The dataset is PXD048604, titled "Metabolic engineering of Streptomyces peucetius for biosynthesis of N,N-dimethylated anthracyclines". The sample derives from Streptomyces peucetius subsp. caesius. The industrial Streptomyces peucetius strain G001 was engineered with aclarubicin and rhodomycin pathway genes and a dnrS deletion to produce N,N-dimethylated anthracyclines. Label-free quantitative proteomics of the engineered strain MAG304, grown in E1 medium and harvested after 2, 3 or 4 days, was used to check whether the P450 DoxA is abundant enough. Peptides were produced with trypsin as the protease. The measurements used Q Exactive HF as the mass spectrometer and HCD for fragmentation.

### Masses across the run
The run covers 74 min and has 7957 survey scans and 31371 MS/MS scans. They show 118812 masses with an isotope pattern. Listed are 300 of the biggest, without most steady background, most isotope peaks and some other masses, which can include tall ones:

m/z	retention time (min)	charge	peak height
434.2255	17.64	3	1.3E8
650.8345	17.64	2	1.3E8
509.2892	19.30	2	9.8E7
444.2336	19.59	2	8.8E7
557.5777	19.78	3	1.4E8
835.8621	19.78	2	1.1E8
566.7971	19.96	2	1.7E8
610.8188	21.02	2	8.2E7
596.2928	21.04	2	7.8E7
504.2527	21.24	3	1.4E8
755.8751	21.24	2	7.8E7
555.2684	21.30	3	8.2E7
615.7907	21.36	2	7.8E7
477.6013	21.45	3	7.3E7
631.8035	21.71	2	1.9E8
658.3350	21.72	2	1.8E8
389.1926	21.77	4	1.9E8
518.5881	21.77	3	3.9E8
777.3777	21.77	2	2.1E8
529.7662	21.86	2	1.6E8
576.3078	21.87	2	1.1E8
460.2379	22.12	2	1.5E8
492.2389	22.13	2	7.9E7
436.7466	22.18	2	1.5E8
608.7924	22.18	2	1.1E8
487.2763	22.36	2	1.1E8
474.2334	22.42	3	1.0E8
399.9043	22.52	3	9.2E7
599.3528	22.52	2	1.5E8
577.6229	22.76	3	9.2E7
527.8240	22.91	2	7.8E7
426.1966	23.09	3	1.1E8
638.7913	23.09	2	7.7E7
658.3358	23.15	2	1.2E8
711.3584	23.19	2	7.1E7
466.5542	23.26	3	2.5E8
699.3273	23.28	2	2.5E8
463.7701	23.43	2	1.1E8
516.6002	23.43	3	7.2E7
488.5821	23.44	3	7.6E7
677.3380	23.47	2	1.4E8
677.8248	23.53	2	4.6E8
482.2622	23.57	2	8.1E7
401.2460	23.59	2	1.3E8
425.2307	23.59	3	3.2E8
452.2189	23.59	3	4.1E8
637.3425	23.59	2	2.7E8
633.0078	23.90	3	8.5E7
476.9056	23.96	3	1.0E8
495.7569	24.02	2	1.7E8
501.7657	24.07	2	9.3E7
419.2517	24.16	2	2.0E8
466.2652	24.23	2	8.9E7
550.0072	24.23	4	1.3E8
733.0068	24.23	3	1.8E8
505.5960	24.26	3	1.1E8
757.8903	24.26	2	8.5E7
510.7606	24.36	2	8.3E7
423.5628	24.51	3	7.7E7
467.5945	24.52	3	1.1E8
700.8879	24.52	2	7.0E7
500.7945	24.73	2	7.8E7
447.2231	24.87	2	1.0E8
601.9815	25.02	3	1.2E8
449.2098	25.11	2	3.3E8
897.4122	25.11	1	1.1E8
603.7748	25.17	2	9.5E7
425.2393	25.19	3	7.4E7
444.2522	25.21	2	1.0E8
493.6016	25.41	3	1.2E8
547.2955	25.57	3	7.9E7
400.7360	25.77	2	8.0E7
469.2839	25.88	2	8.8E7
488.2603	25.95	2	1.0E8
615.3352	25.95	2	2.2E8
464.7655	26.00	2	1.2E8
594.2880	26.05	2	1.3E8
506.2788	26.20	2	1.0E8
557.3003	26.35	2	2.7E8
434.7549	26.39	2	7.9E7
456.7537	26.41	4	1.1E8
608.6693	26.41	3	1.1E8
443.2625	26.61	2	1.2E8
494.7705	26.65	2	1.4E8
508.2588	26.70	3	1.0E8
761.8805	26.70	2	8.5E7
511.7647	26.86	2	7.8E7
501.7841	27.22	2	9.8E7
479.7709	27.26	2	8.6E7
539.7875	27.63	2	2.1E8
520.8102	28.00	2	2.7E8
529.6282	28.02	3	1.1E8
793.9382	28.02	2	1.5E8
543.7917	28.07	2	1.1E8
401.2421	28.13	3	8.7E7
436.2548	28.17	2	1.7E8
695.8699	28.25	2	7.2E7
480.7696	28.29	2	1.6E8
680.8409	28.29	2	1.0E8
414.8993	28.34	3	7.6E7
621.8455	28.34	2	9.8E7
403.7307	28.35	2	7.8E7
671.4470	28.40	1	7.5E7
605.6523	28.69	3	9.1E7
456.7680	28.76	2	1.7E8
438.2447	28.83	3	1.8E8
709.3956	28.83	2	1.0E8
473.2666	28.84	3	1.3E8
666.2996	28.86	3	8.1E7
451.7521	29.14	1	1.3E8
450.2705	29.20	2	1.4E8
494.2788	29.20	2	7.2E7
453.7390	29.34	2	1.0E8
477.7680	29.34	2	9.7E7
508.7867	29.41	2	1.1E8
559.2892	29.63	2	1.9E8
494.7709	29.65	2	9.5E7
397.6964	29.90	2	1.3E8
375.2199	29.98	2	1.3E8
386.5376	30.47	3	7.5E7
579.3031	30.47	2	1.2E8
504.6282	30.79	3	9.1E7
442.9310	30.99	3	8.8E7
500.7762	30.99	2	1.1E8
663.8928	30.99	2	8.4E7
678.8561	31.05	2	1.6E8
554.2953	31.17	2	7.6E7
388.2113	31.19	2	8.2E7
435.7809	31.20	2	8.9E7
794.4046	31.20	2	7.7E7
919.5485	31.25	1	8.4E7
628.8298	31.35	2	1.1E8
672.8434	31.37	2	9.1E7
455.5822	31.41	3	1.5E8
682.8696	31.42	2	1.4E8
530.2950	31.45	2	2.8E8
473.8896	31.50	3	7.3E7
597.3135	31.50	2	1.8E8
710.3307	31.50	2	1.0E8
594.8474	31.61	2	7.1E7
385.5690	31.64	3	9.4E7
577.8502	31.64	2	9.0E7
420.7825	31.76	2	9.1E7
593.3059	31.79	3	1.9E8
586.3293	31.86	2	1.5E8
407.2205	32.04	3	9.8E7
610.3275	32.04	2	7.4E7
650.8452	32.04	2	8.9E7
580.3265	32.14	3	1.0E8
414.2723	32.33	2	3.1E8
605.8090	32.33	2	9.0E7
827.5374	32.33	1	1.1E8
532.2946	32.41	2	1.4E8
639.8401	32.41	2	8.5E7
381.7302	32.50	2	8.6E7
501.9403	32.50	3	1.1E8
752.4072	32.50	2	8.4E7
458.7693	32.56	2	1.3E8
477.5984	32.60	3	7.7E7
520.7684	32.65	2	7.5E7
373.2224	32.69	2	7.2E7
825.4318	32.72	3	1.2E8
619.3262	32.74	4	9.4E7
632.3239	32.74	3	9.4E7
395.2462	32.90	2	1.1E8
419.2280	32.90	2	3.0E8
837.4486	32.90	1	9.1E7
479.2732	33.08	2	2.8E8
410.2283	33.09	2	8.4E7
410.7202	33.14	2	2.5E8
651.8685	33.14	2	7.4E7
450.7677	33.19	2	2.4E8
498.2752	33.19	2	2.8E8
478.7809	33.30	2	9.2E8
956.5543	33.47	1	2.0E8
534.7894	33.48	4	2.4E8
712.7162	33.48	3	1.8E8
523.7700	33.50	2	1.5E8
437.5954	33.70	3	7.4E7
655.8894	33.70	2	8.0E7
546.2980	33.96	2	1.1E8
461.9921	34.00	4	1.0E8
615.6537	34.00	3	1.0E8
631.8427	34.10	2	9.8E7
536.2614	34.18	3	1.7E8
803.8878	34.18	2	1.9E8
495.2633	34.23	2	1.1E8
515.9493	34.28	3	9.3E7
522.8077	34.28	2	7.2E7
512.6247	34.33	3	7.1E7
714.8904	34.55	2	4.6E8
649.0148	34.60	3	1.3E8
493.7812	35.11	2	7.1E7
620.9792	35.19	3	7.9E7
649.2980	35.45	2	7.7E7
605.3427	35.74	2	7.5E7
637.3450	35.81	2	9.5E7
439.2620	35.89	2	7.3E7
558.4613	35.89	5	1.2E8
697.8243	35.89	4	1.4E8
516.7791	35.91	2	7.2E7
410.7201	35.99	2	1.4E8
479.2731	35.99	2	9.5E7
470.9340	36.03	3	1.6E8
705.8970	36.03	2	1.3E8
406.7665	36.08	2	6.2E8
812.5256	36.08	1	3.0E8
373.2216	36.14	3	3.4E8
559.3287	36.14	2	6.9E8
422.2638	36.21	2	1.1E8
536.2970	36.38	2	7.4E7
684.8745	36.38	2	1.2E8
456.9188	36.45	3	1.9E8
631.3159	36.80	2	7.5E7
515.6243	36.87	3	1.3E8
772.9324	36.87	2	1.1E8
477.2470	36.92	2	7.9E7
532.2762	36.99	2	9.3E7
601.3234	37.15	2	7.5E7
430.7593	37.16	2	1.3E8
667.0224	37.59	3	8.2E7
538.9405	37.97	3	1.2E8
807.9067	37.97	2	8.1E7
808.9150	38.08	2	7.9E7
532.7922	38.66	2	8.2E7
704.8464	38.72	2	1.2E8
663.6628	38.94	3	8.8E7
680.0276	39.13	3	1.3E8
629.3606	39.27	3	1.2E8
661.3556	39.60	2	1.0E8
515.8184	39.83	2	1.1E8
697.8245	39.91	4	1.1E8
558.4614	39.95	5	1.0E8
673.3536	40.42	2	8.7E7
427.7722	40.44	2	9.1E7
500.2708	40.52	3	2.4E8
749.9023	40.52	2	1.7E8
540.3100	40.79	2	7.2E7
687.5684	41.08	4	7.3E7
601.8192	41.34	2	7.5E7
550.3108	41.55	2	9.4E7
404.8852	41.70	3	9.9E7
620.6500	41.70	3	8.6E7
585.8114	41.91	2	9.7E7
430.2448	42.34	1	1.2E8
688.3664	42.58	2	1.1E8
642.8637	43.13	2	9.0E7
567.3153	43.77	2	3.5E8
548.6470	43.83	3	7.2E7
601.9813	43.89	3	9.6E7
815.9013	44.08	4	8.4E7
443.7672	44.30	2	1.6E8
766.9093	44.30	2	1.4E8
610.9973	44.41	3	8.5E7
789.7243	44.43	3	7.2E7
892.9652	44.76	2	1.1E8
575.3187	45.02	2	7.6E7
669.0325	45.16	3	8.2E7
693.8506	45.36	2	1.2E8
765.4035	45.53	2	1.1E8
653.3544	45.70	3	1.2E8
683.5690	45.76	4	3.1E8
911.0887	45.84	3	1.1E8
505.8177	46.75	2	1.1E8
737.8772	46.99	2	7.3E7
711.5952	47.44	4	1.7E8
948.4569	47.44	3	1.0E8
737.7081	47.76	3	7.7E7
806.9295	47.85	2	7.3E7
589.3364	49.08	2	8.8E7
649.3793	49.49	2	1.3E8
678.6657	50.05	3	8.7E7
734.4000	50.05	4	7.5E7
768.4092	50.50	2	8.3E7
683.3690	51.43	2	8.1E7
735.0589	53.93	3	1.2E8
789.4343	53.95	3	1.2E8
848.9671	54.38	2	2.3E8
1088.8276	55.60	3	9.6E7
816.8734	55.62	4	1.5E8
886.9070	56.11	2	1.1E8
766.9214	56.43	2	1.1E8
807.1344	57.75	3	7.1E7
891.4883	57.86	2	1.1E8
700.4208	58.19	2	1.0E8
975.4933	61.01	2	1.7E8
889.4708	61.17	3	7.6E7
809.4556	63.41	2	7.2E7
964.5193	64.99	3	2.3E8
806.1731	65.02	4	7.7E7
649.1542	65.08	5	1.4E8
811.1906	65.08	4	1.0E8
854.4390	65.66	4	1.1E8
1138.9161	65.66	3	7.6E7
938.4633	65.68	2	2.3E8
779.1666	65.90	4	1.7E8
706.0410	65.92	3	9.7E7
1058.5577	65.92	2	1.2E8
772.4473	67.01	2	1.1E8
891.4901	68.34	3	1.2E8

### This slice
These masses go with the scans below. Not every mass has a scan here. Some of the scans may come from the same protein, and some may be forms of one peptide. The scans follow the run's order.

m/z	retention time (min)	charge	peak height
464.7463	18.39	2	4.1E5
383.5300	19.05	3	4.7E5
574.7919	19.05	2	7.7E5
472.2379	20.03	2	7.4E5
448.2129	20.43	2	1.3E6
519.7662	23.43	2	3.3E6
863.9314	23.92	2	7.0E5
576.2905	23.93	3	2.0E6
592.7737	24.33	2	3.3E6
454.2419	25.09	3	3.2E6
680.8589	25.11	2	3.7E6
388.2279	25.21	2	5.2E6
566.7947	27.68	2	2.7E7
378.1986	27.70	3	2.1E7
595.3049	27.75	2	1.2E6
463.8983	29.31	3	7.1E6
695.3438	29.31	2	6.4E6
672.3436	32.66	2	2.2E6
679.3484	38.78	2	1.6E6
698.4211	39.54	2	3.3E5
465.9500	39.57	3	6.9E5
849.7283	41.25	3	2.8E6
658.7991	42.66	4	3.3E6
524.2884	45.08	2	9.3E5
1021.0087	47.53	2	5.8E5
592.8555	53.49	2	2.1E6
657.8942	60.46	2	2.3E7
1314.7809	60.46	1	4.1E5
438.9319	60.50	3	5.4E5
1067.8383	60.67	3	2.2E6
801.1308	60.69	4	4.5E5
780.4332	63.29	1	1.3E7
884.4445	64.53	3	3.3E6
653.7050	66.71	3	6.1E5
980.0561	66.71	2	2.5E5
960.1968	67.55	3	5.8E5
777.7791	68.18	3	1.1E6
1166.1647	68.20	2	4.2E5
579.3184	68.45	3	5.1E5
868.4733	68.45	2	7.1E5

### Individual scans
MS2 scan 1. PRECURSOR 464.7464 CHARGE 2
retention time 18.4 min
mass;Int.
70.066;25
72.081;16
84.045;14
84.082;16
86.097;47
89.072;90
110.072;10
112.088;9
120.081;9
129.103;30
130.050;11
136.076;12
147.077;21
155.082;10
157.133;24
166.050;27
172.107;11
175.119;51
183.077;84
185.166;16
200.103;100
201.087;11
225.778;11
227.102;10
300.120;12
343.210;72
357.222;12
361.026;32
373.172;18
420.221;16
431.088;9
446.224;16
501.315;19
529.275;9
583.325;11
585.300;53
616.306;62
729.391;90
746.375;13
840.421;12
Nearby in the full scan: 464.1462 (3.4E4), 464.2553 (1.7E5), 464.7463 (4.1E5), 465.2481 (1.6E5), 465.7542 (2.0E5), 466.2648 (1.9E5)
Plausible peptides:
  AQLSRPEQ, 0.99
Marked peaks: 70.066: imm(P), 84.045: imm(E-18), 86.097: imm(L/I), 112.088: imm(R-17), 130.050: y1-17, 147.077: y1, 172.107: a2, 183.077: b2-17, 200.103: b2, 227.102: int PE, 357.222: int LSR, 373.172: y3, 420.221: y7-18^2, 529.275: y4, 616.306: y5, 729.391: y6, 840.421: y7-17

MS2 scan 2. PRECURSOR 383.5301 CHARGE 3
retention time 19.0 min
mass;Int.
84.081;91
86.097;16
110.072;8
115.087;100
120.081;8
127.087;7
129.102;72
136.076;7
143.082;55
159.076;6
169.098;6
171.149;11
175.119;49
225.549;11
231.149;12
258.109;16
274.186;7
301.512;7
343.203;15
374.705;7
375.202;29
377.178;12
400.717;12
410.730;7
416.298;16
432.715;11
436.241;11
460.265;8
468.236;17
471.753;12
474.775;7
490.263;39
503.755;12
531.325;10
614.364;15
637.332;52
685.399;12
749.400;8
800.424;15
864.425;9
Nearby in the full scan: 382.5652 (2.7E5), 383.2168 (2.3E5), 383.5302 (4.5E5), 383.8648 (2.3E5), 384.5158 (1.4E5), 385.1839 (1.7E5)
Plausible peptides:
  AAAADAM(+15.99)DKLR, 0.99
Marked peaks: 84.081: imm(K-17), 86.097: imm(L/I), 115.087: a2, 143.082: b2, 175.119: y1, 258.109: int AAD, 343.203: y6-64^2, 375.202: y6^2, 400.717: y7-64^2, 416.298: y3, 432.715: y7^2, 468.236: y8^2, 471.753: y9-64^2, 503.755: y9^2, 531.325: y4, 614.364: y5-64, 685.399: y6-64, 749.400: y6, 800.424: y7-64, 864.425: y7

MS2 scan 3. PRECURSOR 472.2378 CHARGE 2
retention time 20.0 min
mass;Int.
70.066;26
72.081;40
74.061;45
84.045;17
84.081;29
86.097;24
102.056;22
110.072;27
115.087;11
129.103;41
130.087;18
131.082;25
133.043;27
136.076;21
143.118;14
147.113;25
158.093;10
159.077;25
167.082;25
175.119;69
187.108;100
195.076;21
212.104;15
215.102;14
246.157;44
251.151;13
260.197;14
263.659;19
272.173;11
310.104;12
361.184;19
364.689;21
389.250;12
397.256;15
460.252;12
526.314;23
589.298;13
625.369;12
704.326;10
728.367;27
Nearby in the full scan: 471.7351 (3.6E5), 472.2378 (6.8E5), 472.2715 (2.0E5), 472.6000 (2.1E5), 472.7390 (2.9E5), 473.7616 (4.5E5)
Plausible peptides:
  TGC(+57.02)EVHLK, 0.99
Marked peaks: 72.081: imm(V), 74.061: a1, 84.045: imm(E-18), 84.081: imm(K-17), 86.097: imm(L/I), 102.056: imm(E), 110.072: imm(H), 129.103: y1-18, 130.087: y1-17, 131.082: a2, 133.043: imm(C(cam)), 147.113: y1, 159.077: b2, 260.197: y2, 397.256: y3, 625.369: y5

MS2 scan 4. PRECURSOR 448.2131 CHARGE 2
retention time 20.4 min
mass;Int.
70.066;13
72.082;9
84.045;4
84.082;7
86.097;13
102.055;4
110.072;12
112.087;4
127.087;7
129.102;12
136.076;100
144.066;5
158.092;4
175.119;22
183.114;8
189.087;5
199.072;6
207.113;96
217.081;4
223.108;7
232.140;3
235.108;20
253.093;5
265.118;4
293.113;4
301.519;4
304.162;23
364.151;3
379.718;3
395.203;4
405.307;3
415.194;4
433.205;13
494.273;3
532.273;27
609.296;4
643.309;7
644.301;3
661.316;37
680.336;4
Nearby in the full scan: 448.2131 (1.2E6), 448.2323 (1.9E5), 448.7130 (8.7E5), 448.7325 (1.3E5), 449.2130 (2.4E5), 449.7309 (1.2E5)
Plausible peptides:
  AYEVEER, 0.99
Protein: NAD kinase (nadK, A0ABY6I672)
Marked peaks: 72.082: imm(V), 84.045: imm(E-18), 102.055: imm(E), 112.087: imm(R-17), 136.076: imm(Y), 158.092: y1-17, 175.119: y1, 207.113: a2, 235.108: b2, 265.118: int YE-28, 293.113: int YE, 304.162: y2, 364.151: b3, 415.194: y3-18, 433.205: y3, 532.273: y4, 643.309: y5-18, 661.316: y5

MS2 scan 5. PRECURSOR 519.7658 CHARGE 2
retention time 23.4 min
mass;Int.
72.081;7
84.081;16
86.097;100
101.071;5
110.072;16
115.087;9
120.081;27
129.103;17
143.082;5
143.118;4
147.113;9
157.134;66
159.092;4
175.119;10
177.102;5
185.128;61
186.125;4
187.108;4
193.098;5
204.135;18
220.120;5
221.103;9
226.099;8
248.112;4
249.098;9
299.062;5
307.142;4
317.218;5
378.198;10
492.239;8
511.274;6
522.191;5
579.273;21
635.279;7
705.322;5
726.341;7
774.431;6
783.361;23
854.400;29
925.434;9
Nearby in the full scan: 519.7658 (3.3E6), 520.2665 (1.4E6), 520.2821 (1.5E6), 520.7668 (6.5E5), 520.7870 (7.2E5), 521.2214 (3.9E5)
Plausible peptides:
  LAAGFSNSGSK, 0.98
Marked peaks: 84.081: imm(K-17), 86.097: imm(L/I), 115.087: int AA-28, 120.081: imm(F), 129.103: y1-18, 143.082: int AA, 147.113: y1, 157.134: a2, 185.128: b2, 378.198: y4, 492.239: y5, 579.273: y6, 726.341: y7, 783.361: y8, 854.400: y9, 925.434: y10

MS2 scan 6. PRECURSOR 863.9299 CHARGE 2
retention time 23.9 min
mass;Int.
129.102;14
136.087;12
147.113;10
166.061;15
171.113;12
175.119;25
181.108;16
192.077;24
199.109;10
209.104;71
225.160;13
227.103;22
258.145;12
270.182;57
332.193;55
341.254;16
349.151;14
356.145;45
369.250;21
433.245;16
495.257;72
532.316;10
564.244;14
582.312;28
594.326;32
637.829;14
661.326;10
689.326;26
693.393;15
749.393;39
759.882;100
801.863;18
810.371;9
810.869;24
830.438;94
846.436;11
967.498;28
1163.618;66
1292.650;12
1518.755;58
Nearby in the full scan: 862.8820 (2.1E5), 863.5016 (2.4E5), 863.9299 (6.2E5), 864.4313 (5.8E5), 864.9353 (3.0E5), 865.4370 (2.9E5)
Plausible peptides:
  AHPEEPVHPGIGTTER, 0.90
Protein: Sugar phosphate isomerase/epimerase (OGH68_12450, A0ABY6I5U6)
Marked peaks: 171.113: int GI, 175.119: y1, 181.108: a2, 199.109: int PE-28, 209.104: b2, 227.103: int PE, 356.145: int PEE, 564.244: b5, 582.312: y11^2, 637.829: y12-18^2, 689.326: int PEEPVH, 759.882: y14^2, 830.438: y8, 967.498: y9, 1163.618: y11, 1292.650: y12, 1518.755: y14

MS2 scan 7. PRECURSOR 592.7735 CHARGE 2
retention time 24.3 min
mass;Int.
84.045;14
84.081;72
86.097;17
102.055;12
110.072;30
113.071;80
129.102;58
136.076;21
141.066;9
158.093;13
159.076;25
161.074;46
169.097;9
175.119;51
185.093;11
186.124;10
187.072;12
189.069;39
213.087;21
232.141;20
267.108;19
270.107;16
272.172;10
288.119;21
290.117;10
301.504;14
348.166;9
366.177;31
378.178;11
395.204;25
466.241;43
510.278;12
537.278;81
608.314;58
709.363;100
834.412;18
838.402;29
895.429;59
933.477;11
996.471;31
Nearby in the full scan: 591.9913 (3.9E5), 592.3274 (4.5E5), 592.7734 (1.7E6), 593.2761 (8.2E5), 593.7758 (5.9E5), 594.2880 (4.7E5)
Plausible peptides:
  GMTGETAAAYGR, 0.99
Protein: NarK/NasA family nitrate transporter (OGH68_13485, A0ABY6I9F9)
Marked peaks: 84.045: imm(E-18), 102.055: imm(E), 136.076: imm(Y), 141.066: int TG-18, 158.093: y1-17, 159.076: int TG, 161.074: a2, 175.119: y1, 187.072: int GE, 189.069: b2, 232.141: y2, 270.107: int TGE-18, 288.119: int TGE, 290.117: b3, 378.178: y3-17, 395.204: y3, 466.241: y4, 537.278: y5, 608.314: y6, 709.363: y7, 838.402: y8, 895.429: y9, 996.471: y10

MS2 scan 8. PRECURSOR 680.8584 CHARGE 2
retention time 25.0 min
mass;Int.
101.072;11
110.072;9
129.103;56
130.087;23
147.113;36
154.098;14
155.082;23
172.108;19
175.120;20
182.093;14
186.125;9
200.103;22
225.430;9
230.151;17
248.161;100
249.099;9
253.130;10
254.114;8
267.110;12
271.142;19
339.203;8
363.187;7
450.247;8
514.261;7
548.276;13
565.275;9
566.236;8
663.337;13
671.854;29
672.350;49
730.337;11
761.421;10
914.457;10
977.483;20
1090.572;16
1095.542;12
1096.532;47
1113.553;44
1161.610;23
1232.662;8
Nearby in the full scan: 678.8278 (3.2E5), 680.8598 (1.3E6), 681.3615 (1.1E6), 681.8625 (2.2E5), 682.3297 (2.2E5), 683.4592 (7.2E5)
Plausible peptides:
  QAALTDRELDTK, 0.99
Marked peaks: 101.072: a1, 129.103: y1-18, 130.087: y1-17, 147.113: y1, 172.108: a2, 182.093: b2-18, 200.103: b2, 230.151: y2-18, 248.161: y2, 253.130: b3-18, 254.114: b3-17, 271.142: b3, 363.187: y3, 514.261: int DREL, 548.276: b10-18^2, 671.854: precursor-18^2, 672.350: precursor-17^2, 761.421: y6, 977.483: y8, 1090.572: y9, 1095.542: b10-18, 1096.532: b10-17, 1113.553: b10, 1161.610: y10, 1232.662: y11

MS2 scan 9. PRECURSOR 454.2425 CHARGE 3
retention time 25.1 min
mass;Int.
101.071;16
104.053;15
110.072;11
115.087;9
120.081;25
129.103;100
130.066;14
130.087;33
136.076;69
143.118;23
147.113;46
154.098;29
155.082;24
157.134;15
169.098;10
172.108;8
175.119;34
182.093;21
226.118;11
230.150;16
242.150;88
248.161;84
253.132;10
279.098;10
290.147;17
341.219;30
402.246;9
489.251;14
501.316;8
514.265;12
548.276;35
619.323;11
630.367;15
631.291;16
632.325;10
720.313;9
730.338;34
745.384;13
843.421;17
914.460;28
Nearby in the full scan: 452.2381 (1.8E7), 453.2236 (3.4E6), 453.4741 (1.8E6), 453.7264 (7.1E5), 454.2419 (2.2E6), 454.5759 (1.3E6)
Plausible peptides:
  QAALTDRELDTK, 0.90
Marked peaks: 101.071: a1, 129.103: y1-18, 130.087: y1-17, 147.113: y1, 172.108: a2, 182.093: b2-18, 230.150: y2-18, 248.161: y2, 253.132: b3-18, 489.251: y8^2, 514.265: int DREL, 548.276: b10-18^2

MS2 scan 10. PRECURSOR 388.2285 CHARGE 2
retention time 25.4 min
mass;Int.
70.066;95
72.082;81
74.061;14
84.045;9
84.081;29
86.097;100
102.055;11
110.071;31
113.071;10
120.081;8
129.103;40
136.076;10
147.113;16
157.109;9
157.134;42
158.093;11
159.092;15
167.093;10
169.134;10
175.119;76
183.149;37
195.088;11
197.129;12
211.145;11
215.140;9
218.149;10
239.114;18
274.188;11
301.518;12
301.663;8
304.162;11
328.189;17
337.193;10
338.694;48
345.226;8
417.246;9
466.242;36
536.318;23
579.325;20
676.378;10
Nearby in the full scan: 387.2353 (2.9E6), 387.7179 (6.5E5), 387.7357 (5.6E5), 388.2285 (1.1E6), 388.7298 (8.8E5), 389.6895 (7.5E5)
Plausible peptides:
  LPVYAGR, 0.50
Marked peaks: 70.066: imm(P), 72.082: imm(V), 86.097: imm(L/I), 136.076: imm(Y), 157.109: y1-18, 158.093: y1-17, 169.134: int PV-28, 175.119: y1, 183.149: a2, 197.129: int PV, 211.145: b2, 466.242: y4

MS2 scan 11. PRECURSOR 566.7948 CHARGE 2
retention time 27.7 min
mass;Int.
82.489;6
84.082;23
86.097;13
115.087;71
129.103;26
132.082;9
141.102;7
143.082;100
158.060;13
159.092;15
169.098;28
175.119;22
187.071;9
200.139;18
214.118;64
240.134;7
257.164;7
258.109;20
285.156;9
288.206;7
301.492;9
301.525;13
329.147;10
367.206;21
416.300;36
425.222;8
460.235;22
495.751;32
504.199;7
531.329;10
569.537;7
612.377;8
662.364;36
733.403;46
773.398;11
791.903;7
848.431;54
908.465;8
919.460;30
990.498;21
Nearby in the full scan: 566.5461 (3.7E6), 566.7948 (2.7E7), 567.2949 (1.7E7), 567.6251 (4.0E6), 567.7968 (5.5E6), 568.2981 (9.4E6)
Compared with scan 2, the neutral mass is about 15.99 Da lighter. The peaks in common include that scan's b2, y1, y3 and y4. Shifted by that mass, divided by the ion's charge: scan 2's y6 to 733.403, y6^2 to 367.206, y7 to 848.431, y8^2 to 460.235, y9^2 to 495.751.
Plausible peptides:
  AAAADAMDKLR, 0.99
Marked peaks: 84.082: imm(K-17), 86.097: imm(L/I), 115.087: a2, 143.082: b2, 175.119: y1, 187.071: int AD, 214.118: b3, 258.109: int AAD, 285.156: b4, 288.206: y2, 329.147: int AAAD, 367.206: y6^2, 416.300: y3, 460.235: y8^2, 495.751: y9^2, 531.329: y4, 662.364: y5, 733.403: y6, 848.431: y7, 919.460: y8, 990.498: y9

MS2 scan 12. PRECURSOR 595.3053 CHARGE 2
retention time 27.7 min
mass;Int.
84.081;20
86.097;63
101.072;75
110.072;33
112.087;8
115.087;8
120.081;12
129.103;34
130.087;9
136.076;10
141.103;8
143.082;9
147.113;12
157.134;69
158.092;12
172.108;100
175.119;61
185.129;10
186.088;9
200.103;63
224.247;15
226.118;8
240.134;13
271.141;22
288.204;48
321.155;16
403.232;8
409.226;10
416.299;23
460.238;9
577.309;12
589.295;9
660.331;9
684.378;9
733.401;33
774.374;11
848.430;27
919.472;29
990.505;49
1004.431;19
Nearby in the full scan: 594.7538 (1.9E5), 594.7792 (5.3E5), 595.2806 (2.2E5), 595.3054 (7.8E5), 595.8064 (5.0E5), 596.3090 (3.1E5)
Relative to scan 11, the neutral mass is about 57.02 Da heavier. The peaks in common include that scan's y1, y2, y3, y6, y7, y8, y8^2 and y9. Moved by the same mass: that scan's b2 to 200.103, b3 to 271.141.
Plausible peptides:
  (+57.02)-AAAADAMDKLR, 0.70
Marked peaks: 84.081: imm(K-17), 86.097: imm(L/I), 101.072: a1, 112.087: imm(R-17), 115.087: int AA-28, 143.082: int AA, 158.092: y1-17, 172.108: a2, 175.119: y1, 200.103: b2, 271.141: b3, 288.204: y2, 416.299: y3, 460.238: y8^2, 733.401: y6, 848.430: y7, 919.472: y8, 990.505: y9

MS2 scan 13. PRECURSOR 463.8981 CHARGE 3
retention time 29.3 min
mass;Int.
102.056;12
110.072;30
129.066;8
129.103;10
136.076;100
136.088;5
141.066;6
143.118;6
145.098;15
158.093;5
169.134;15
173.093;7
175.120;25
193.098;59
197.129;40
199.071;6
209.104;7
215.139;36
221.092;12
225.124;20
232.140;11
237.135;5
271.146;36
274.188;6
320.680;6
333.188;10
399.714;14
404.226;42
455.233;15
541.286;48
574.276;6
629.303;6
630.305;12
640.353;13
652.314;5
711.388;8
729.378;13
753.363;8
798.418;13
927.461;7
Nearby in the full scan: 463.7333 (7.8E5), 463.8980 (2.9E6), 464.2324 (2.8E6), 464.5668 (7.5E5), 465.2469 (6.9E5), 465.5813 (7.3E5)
Plausible peptides:
  ELGYESAVHATGR, 0.99
Marked peaks: 102.056: a1, 110.072: imm(H), 136.076: imm(Y), 145.098: int AT-28, 158.093: y1-17, 173.093: int AT, 175.120: y1, 193.098: int GY-28, 209.104: int HA, 215.139: a2, 221.092: int GY, 225.124: b2-18, 232.140: y2, 237.135: int VH, 271.146: y5^2, 320.680: y6^2, 333.188: y3, 399.714: y8^2, 404.226: y4, 455.233: y9-18^2, 541.286: y5, 574.276: y11^2, 640.353: y6, 711.388: y7, 798.418: y8, 927.461: y9

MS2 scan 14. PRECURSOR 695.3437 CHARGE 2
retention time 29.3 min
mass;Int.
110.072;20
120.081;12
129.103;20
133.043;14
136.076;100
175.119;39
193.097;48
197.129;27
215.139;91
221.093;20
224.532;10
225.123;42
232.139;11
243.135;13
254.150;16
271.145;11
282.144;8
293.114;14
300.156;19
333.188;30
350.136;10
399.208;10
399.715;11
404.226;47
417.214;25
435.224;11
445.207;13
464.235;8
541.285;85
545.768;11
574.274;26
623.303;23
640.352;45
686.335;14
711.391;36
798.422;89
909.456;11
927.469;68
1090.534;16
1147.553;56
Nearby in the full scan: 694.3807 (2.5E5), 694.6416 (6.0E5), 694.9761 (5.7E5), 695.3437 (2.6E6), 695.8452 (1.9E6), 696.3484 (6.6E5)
The same neutral mass as scan 13, at another charge and at about the same time. The peaks in common include that scan's y4, y5, y6, y7, y8, y8^2, y9 and y11^2.
Plausible peptides:
  ELGYESAVHATGR, 0.99
Marked peaks: 110.072: imm(H), 136.076: imm(Y), 175.119: y1, 193.097: int GY-28, 215.139: a2, 221.093: int GY, 225.123: b2-18, 232.139: y2, 243.135: b2, 282.144: b3-18, 293.114: int YE, 300.156: b3, 333.188: y3, 350.136: int GYE, 399.715: y8^2, 404.226: y4, 445.207: b4-18, 464.235: y9^2, 541.285: y5, 545.768: y10^2, 574.274: y11^2, 640.352: y6, 686.335: precursor-18^2, 711.391: y7, 798.422: y8, 909.456: y9-18, 927.469: y9, 1090.534: y10, 1147.553: y11

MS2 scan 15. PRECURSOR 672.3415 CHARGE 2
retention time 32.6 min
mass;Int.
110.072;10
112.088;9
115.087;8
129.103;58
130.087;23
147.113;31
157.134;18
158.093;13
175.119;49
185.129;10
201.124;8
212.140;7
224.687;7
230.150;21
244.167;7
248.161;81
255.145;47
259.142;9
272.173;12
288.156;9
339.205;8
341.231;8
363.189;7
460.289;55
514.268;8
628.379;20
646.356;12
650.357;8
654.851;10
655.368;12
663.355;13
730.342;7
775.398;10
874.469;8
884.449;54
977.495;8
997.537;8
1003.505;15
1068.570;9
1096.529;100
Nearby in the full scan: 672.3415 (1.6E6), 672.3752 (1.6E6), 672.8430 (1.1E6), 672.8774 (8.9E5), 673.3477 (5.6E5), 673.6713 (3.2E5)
Compared with scan 8, the neutral mass is about 17.03 Da lighter. The peaks in common include that scan's y1, y2, y3 and y8. Shifted by that mass: that scan's b10 to 1096.529.
Plausible peptides:
  (-17.03)-QAALTDRELDTK, 0.90
Marked peaks: 112.088: imm(R-17), 129.103: y1-18, 130.087: y1-17, 147.113: y1, 230.150: y2-18, 248.161: y2, 363.189: y3, 977.495: y8, 1096.529: b10

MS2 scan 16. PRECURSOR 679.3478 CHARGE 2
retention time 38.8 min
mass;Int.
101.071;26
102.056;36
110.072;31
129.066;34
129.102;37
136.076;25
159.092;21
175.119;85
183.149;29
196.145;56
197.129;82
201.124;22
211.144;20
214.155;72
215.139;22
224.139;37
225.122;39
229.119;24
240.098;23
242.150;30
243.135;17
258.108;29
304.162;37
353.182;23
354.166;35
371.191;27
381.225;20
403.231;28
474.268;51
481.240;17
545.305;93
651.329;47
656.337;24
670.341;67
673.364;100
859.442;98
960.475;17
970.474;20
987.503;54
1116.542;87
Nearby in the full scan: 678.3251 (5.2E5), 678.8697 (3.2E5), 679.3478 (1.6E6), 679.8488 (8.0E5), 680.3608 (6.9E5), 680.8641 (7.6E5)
Plausible peptides:
  QLEQWQAAVER, 0.99
Protein: HRDC domain-containing protein (OGH68_29145, A0ABY6IDP8)
Marked peaks: 101.071: a1, 102.056: imm(E), 159.092: imm(W), 175.119: y1, 201.124: int VE-28, 214.155: a2, 215.139: int LE-28, 224.139: b2-18, 225.122: b2-17, 229.119: int VE, 240.098: int EQ-18, 242.150: b2, 243.135: int LE, 258.108: int EQ, 304.162: y2, 353.182: b3-18, 354.166: b3-17, 371.191: b3, 403.231: y3, 474.268: y4, 481.240: b4-18, 545.305: y5, 656.337: y6-17, 670.341: precursor-18^2, 673.364: y6, 859.442: y7, 970.474: y8-17, 987.503: y8, 1116.542: y9

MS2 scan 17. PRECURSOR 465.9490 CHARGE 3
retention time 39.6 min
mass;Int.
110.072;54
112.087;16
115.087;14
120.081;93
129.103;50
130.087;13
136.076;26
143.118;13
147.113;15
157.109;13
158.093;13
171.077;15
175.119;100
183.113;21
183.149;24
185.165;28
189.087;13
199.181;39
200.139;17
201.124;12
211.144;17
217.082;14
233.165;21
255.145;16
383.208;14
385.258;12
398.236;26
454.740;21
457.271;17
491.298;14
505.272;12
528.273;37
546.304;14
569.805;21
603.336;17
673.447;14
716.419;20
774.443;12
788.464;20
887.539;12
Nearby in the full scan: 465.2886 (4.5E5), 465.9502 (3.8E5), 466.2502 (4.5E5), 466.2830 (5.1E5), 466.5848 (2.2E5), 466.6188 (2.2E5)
Plausible peptides:
  QVAPLVDTGLVKR, 0.90
Marked peaks: 112.087: imm(R-17), 157.109: y1-18, 158.093: y1-17, 175.119: y1, 200.139: a2, 385.258: y3-17, 491.298: b5-18, 673.447: y6, 788.464: y7, 887.539: y8

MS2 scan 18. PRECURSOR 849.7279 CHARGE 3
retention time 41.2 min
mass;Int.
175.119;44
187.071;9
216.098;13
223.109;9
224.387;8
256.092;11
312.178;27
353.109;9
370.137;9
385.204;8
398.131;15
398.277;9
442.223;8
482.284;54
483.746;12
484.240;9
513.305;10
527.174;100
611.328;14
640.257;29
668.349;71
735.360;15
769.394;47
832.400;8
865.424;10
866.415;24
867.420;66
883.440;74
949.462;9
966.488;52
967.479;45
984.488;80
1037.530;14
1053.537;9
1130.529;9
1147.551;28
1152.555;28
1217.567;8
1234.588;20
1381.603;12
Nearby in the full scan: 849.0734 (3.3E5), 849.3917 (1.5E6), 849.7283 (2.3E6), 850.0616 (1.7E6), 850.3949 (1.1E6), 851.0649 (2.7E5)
Plausible peptides: no peptide assigned

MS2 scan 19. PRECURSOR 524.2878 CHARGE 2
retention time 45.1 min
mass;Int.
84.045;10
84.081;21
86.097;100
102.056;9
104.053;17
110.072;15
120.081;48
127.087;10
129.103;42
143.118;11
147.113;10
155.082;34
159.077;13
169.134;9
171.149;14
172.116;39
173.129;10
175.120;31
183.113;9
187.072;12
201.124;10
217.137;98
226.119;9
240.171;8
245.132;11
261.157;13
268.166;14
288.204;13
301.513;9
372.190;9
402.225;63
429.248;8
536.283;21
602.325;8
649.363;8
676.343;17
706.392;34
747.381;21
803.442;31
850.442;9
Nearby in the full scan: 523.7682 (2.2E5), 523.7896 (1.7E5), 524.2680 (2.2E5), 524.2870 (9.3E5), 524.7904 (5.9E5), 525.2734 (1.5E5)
Plausible peptides:
  MIPGIFQNK, 0.99
Protein: NarK/NasA family nitrate transporter (OGH68_13485, A0ABY6I9F9)
Marked peaks: 84.045: imm(Q-17), 84.081: imm(K-17), 86.097: imm(L/I), 104.053: imm(M), 120.081: imm(F), 127.087: int PG-28, 129.103: y1-18, 147.113: y1, 155.082: int PG, 217.137: a2, 245.132: b2, 261.157: y2, 268.166: int IPG, 372.190: y3-17, 402.225: y7^2, 536.283: y4, 649.363: y5, 706.392: y6, 803.442: y7

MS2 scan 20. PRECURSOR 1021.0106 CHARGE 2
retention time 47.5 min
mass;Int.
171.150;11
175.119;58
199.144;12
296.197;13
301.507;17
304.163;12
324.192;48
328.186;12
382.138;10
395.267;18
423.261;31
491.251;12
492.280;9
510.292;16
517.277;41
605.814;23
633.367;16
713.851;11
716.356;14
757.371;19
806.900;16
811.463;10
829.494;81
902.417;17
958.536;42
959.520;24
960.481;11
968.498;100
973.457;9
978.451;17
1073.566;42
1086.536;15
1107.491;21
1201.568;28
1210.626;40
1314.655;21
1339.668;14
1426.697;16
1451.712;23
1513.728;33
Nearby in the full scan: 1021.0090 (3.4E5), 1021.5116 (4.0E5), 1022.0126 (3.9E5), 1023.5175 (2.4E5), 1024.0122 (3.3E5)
Plausible peptides:
  VVEYVHLDLAGEPSVEER, 0.90
Marked peaks: 171.150: a2, 175.119: y1, 199.144: b2, 304.163: y2, 328.186: b3, 491.251: b4, 716.356: y6, 902.417: y8, 973.457: y9, 1086.536: y10, 1201.568: y11, 1314.655: y12, 1451.712: y13

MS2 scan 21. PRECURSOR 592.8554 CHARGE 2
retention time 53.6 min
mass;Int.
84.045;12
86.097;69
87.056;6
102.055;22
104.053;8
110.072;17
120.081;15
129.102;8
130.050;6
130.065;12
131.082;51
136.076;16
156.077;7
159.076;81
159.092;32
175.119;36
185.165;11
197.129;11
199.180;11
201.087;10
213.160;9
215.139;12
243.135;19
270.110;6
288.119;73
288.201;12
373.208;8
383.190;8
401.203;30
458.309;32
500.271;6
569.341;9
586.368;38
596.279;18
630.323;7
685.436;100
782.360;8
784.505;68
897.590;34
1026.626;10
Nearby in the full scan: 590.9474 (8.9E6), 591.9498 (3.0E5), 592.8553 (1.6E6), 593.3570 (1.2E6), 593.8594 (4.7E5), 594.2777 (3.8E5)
Plausible peptides:
  SAELVVQGLLR, 0.99
Protein: NAD kinase (nadK, A0ABY6I672)
Marked peaks: 84.045: imm(E-18), 86.097: imm(L/I), 102.055: imm(E), 131.082: a2, 159.076: b2, 175.119: y1, 185.165: int LV-28, 201.087: int AE, 213.160: int LV, 215.139: int EL-28, 243.135: int EL, 270.110: b3-18, 288.119: b3, 288.201: y2, 373.208: a4, 383.190: b4-18, 401.203: b4, 458.309: y4, 500.271: b5, 569.341: y5-17, 586.368: y5, 685.436: y6, 784.505: y7, 897.590: y8, 1026.626: y9

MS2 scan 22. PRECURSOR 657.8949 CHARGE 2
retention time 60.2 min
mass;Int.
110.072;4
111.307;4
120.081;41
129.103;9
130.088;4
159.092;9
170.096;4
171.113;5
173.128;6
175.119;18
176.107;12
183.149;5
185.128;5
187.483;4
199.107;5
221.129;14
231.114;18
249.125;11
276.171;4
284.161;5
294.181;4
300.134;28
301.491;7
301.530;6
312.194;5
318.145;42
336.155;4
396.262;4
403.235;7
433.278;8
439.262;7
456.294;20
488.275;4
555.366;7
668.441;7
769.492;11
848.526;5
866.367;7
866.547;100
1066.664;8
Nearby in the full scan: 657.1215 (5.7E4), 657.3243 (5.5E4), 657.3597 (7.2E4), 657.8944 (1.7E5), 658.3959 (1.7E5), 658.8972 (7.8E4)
Plausible peptides:
  FTSLPTLVPALR, 0.99
Marked peaks: 120.081: imm(F), 171.113: int PT-28, 175.119: y1, 185.128: int AL, 199.107: int PT, 221.129: a2, 231.114: b2-18, 249.125: b2, 294.181: int LPT-18, 312.194: int LPT, 318.145: b3-18, 336.155: b3, 439.262: y4-17, 456.294: y4, 555.366: y5, 668.441: y6, 769.492: y7, 848.526: y8-18, 866.547: y8, 1066.664: y10

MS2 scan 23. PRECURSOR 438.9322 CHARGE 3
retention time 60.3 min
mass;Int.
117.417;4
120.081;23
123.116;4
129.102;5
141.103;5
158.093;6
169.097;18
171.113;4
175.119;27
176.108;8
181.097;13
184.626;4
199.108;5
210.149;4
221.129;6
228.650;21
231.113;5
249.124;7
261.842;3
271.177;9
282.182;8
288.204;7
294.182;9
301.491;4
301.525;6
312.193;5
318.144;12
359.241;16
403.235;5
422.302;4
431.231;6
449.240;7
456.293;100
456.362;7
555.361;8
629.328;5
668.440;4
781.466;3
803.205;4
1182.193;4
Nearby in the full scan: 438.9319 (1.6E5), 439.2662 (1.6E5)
The same neutral mass as scan 22, in a different charge state and at about the same time. Shared peaks include that scan's b2, y1, y4, y5 and y6.
Plausible peptides:
  FTSLPTLVPALR, 0.99
Marked peaks: 120.081: imm(F), 141.103: int PA-28, 158.093: y1-17, 169.097: int PA, 171.113: int PT-28, 175.119: y1, 181.097: int PT-18, 199.108: int PT, 221.129: a2, 228.650: y4^2, 231.113: b2-18, 249.124: b2, 271.177: y2-17, 282.182: int PAL, 288.204: y2, 294.182: int LPT-18, 312.193: int LPT, 318.144: b3-18, 359.241: y3, 431.231: b4-18, 449.240: b4, 456.293: y4, 555.361: y5, 629.328: b6-18, 668.440: y6

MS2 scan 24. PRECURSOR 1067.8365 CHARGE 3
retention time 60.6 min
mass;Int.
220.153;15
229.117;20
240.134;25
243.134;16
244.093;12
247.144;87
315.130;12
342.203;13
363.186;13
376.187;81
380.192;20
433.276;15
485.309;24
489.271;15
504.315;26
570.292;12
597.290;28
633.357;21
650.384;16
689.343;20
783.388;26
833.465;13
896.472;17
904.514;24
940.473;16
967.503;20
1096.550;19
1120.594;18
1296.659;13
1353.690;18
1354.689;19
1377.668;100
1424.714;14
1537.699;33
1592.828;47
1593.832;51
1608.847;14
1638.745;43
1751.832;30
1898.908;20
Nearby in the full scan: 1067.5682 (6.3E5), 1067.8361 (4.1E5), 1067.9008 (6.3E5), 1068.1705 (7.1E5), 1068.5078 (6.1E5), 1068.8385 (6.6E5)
Plausible peptides:
  FVELAGDAAENWFLTC(+57.02)PC(+57.02)TDATVEAGTKK, 0.99
Marked peaks: 229.117: int VE, 243.134: int EL, 244.093: int EN, 247.144: b2, 315.130: int AEN, 342.203: int VEL, 376.187: b3, 433.276: y4, 489.271: b4, 504.315: y5, 633.357: y6, 689.343: y13^2, 833.465: y8, 904.514: y9, 1120.594: y11, 1377.668: y13, 1537.699: y14, 1638.745: y15, 1751.832: y16, 1898.908: y17

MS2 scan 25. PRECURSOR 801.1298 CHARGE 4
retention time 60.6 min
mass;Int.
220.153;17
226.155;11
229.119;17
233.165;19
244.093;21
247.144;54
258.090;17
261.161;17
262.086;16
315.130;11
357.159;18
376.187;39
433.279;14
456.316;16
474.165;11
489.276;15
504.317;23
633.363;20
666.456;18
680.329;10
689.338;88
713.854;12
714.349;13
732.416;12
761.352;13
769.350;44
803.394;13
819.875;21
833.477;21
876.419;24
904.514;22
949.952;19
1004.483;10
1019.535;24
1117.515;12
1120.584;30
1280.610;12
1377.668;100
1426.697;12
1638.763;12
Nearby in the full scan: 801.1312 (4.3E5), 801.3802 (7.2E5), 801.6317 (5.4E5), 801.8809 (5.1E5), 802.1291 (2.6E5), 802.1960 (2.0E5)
Same neutral mass as scan 24, in a different charge state and at about the same time. Shared peaks include scan 24's y5, y6, y8, y9, y11, y13, y13^2 and y15.
Plausible peptides:
  FVELAGDAAENWFLTC(+57.02)PC(+57.02)TDATVEAGTKK, 0.99
Marked peaks: 229.119: int VE, 233.165: int FL-28, 244.093: int EN, 247.144: b2, 258.090: int C(+57.02)P, 261.161: int FL, 262.086: int TC(+57.02), 315.130: int AEN, 376.187: b3, 433.279: y4, 474.165: int PC(+57.02)TD, 489.276: b4, 504.317: y5, 633.363: y6, 680.329: y13-18^2, 689.338: y13^2, 714.349: b7-18, 732.416: y7, 769.350: y14^2, 803.394: b8, 819.875: y15^2, 833.477: y8, 876.419: y16^2, 904.514: y9, 949.952: y17^2, 1019.535: y10, 1117.515: b11, 1120.584: y11, 1280.610: y12, 1377.668: y13, 1638.763: y15

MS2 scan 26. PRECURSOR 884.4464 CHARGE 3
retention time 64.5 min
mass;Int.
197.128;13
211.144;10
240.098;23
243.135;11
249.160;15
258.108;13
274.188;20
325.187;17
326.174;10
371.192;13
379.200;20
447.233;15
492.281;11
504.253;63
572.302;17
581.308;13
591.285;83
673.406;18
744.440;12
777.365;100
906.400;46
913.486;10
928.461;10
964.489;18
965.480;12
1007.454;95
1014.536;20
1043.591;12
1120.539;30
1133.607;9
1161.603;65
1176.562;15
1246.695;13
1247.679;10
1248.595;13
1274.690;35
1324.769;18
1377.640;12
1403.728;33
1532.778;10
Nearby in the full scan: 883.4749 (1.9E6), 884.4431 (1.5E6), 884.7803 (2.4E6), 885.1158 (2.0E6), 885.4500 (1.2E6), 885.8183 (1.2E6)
Plausible peptides: none found

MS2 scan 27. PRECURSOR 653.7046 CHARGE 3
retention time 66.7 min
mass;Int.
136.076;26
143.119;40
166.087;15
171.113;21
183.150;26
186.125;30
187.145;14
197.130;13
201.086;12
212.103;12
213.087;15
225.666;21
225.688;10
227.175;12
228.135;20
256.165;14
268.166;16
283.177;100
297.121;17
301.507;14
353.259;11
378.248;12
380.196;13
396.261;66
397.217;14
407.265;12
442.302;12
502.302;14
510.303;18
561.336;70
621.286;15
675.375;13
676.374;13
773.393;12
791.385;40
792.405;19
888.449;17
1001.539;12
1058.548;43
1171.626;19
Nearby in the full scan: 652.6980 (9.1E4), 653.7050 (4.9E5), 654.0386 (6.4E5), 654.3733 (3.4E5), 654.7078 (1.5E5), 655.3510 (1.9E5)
Plausible peptides:
  GIKETFDPLGILNPGKLF, 0.99
Marked peaks: 143.119: a2, 166.087: y1, 171.113: b2, 268.166: int PLG, 283.177: int PGK, 396.261: int PGKL, 397.217: int NPGK, 407.265: y3, 561.336: y5, 675.375: y6, 676.374: b6, 773.393: b7-18, 791.385: b7, 888.449: b8, 1001.539: b9, 1058.548: b10, 1171.626: b11

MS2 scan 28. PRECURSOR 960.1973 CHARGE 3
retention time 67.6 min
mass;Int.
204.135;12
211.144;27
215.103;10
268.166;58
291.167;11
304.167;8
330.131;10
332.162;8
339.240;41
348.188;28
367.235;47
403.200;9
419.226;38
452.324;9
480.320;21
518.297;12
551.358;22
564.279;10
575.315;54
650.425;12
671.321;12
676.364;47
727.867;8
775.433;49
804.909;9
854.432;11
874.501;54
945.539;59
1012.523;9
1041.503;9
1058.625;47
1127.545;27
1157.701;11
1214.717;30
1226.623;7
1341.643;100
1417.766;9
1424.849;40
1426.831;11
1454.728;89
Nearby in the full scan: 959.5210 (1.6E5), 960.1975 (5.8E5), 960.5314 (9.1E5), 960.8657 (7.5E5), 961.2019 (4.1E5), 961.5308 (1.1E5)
Plausible peptides:
  GATANNLRDVDVDIPLGVLAVVTGVAGSGK, 0.99
Marked peaks: 204.135: y2, 211.144: int IP, 215.103: int DV, 268.166: int PLG, 291.167: y3, 330.131: int DVD, 348.188: y4, 367.235: int PLGV, 419.226: y5, 480.320: int PLGVL, 518.297: y6, 551.358: int PLGVLA, 564.279: b11^2, 575.315: y7, 671.321: b13^2, 676.364: y8, 727.867: b14^2, 775.433: y9, 874.501: y10, 945.539: y11, 1012.523: b10, 1058.625: y12, 1127.545: b11, 1157.701: y13, 1214.717: y14, 1226.623: b12, 1341.643: b13, 1424.849: y16, 1454.728: b14

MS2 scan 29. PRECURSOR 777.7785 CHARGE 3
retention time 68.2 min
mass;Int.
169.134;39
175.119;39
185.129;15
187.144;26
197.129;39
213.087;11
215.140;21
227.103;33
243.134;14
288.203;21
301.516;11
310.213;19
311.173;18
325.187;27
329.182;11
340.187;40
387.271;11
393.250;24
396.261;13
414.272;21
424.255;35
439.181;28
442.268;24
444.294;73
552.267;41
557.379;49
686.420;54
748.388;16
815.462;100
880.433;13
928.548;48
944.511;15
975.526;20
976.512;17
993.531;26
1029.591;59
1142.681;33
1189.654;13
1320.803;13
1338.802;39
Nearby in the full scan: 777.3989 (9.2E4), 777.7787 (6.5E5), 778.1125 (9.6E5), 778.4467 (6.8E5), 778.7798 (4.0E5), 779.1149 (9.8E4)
Plausible peptides:
  LAGTVPDPELPVLTLEELGVIR, 0.99
Marked peaks: 169.134: int VP-28, 175.119: y1, 185.129: b2, 187.144: int LT-28, 197.129: int VP, 213.087: int PD, 215.140: int LT, 227.103: int PE, 243.134: int EL, 288.203: y2, 310.213: int LPV, 325.187: b4-18, 329.182: int AGTV, 340.187: int PEL, 387.271: y3, 414.272: a5, 424.255: b5-18, 439.181: int PDPE, 442.268: b5, 444.294: y4, 552.267: int PDPEL, 557.379: y5, 686.420: y6, 815.462: y7, 928.548: y8, 975.526: b10-18, 993.531: b10, 1029.591: y9, 1142.681: y10, 1189.654: b12, 1320.803: y12-18, 1338.802: y12

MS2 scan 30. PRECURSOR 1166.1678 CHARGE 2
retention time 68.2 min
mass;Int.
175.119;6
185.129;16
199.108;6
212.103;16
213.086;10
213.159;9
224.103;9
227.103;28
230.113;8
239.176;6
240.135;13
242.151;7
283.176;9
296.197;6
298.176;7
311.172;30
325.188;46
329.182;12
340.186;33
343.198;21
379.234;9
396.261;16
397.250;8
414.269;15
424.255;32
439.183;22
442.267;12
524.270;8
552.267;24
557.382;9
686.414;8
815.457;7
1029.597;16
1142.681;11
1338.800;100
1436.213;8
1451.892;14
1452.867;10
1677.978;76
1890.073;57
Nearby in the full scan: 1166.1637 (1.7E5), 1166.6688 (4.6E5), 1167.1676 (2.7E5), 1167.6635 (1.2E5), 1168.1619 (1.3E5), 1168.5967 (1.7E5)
Same neutral mass as scan 29, at another charge and at about the same time. Shared peaks include scan 29's b5, y1, y5, y6, y7, y9, y10 and y12.
Plausible peptides:
  LAGTVPDPELPVLTLEELGVIR, 0.99
Marked peaks: 175.119: y1, 185.129: b2, 199.108: int PE-28, 212.103: int AGT-18, 213.086: int PD, 213.159: int VL, 227.103: int PE, 230.113: int AGT, 242.151: b3, 298.176: int TVP, 325.188: b4-18, 329.182: int AGTV, 340.186: int PEL, 343.198: b4, 414.269: a5, 424.255: b5-18, 439.183: int PDPE, 442.267: b5, 552.267: int PDPEL, 557.382: y5, 686.414: y6, 815.457: y7, 1029.597: y9, 1142.681: y10, 1338.800: y12, 1451.892: y13, 1677.978: y15, 1890.073: y17

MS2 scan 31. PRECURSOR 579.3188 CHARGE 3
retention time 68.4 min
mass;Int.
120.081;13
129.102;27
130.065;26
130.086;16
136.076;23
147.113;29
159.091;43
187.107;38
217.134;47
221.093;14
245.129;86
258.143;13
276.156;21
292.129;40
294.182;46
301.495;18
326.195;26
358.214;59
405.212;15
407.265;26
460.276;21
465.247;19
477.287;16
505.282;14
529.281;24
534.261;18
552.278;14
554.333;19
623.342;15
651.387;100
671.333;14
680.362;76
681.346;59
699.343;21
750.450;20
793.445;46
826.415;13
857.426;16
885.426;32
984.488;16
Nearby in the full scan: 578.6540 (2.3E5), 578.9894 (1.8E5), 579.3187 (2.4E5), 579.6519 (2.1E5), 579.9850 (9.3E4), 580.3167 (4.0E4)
Plausible peptides:
  VGLGAMVESVLGYALEK, 0.90
Protein: HRDC domain-containing protein (OGH68_29145, A0ABY6IDP8)
Marked peaks: 129.102: a2, 130.086: y1-17, 136.076: imm(Y), 147.113: y1, 258.143: y2-18, 276.156: y2, 292.129: int GYA, 405.212: int LGYA, 460.276: y4, 529.281: b6, 623.342: y5, 680.362: y6, 793.445: y7, 826.415: b9-18

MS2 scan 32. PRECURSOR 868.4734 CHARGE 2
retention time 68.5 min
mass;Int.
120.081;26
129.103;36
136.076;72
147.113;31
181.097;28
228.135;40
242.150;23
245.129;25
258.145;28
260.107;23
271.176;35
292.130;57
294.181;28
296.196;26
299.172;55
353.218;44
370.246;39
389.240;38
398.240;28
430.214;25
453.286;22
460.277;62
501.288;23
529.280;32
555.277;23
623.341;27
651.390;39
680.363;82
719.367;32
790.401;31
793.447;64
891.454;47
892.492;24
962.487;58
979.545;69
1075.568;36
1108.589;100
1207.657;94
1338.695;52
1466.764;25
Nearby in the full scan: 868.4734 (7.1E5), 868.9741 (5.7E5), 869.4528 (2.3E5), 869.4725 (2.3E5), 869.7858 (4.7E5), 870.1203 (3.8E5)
Same neutral mass as scan 31, in a different charge state and at about the same time. The peaks in common include that scan's b6, y1, y4, y5, y6 and y7.
Plausible peptides:
  VGLGAMVESVLGYALEK, 0.99
Protein: HRDC domain-containing protein (OGH68_29145, A0ABY6IDP8)
Marked peaks: 129.103: a2, 136.076: imm(Y), 147.113: y1, 228.135: int GLG, 242.150: int LGA, 258.145: y2-18, 260.107: int GAM, 299.172: int GLGA, 370.246: a5, 389.240: y3, 398.240: b5, 460.277: y4, 501.288: a6, 529.280: b6, 623.341: y5, 680.363: y6, 793.447: y7, 979.545: y9, 1108.589: y10, 1207.657: y11, 1338.695: y12, 1466.764: y14
Likely interfering peptide: YQPQTDLLEGTATLLATATQDLSR (3+), giving 292.130: b2, 719.367: y6, 790.401: y7, 891.454: y8, 962.487: y9, 1075.568: y10

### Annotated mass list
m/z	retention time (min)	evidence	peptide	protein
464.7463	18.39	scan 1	AQLSRPEQ	-
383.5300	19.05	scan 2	AAAADAM(+15.99)DKLR	-
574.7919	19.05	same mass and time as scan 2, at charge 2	AAAADAM(+15.99)DKLR	-
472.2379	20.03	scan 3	TGC(+57.02)EVHLK	-
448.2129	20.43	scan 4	AYEVEER	nadK
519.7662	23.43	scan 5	LAAGFSNSGSK	-
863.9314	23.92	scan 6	AHPEEPVHPGIGTTER	Sugar phosphate isomerase/epimerase (A0ABY6I5U6)
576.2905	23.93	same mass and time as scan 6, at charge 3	AHPEEPVHPGIGTTER	Sugar phosphate isomerase/epimerase (A0ABY6I5U6)
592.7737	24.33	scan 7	GMTGETAAAYGR	NarK/NasA family nitrate transporter (A0ABY6I9F9)
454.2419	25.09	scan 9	QAALTDRELDTK	-
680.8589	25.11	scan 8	QAALTDRELDTK	-
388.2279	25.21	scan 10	LPVYAGR (uncertain)	-
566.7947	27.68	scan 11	AAAADAMDKLR	-
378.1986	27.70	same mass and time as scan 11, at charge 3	AAAADAMDKLR	-
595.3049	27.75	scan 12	(+57.02)-AAAADAMDKLR (uncertain)	-
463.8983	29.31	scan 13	ELGYESAVHATGR	-
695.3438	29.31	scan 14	ELGYESAVHATGR	-
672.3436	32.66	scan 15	(-17.03)-QAALTDRELDTK	-
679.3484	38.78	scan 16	QLEQWQAAVER	HRDC domain-containing protein (A0ABY6IDP8)
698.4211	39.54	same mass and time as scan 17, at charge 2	QVAPLVDTGLVKR	-
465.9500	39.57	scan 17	QVAPLVDTGLVKR	-
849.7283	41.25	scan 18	unknown	-
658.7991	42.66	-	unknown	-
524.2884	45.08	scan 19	MIPGIFQNK	NarK/NasA family nitrate transporter (A0ABY6I9F9)
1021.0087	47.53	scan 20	VVEYVHLDLAGEPSVEER	-
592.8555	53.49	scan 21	SAELVVQGLLR	nadK
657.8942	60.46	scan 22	FTSLPTLVPALR	-
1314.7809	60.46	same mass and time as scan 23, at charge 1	FTSLPTLVPALR	-
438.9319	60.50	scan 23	FTSLPTLVPALR	-
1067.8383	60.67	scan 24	FVELAGDAAENWFLTC(+57.02)PC(+57.02)TDATVEAGTKK	-
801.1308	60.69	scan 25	FVELAGDAAENWFLTC(+57.02)PC(+57.02)TDATVEAGTKK	-
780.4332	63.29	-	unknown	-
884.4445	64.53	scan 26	unknown	-
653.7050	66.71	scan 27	GIKETFDPLGILNPGKLF	-
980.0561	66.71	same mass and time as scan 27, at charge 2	GIKETFDPLGILNPGKLF	-
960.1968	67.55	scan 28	GATANNLRDVDVDIPLGVLAVVTGVAGSGK	-
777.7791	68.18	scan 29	LAGTVPDPELPVLTLEELGVIR	-
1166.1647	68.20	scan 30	LAGTVPDPELPVLTLEELGVIR	-
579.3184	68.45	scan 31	VGLGAMVESVLGYALEK	HRDC domain-containing protein (A0ABY6IDP8)
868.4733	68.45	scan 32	VGLGAMVESVLGYALEK	HRDC domain-containing protein (A0ABY6IDP8)

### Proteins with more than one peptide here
- Scans 4 and 21: 2 peptides of NAD kinase (nadK, A0ABY6I672). These scans cover residues 31-41 and 132-138 of its 309 residues.
- Scans 7 and 19: 2 peptides of NarK/NasA family nitrate transporter (OGH68_13485, A0ABY6I9F9). These scans cover residues 344-352 and 357-368 of its 450 residues.
- Scans 16, 31 and 32: 2 peptides of HRDC domain-containing protein (OGH68_29145, A0ABY6IDP8). These scans cover residues 153-169 and 309-319 of its 428 residues.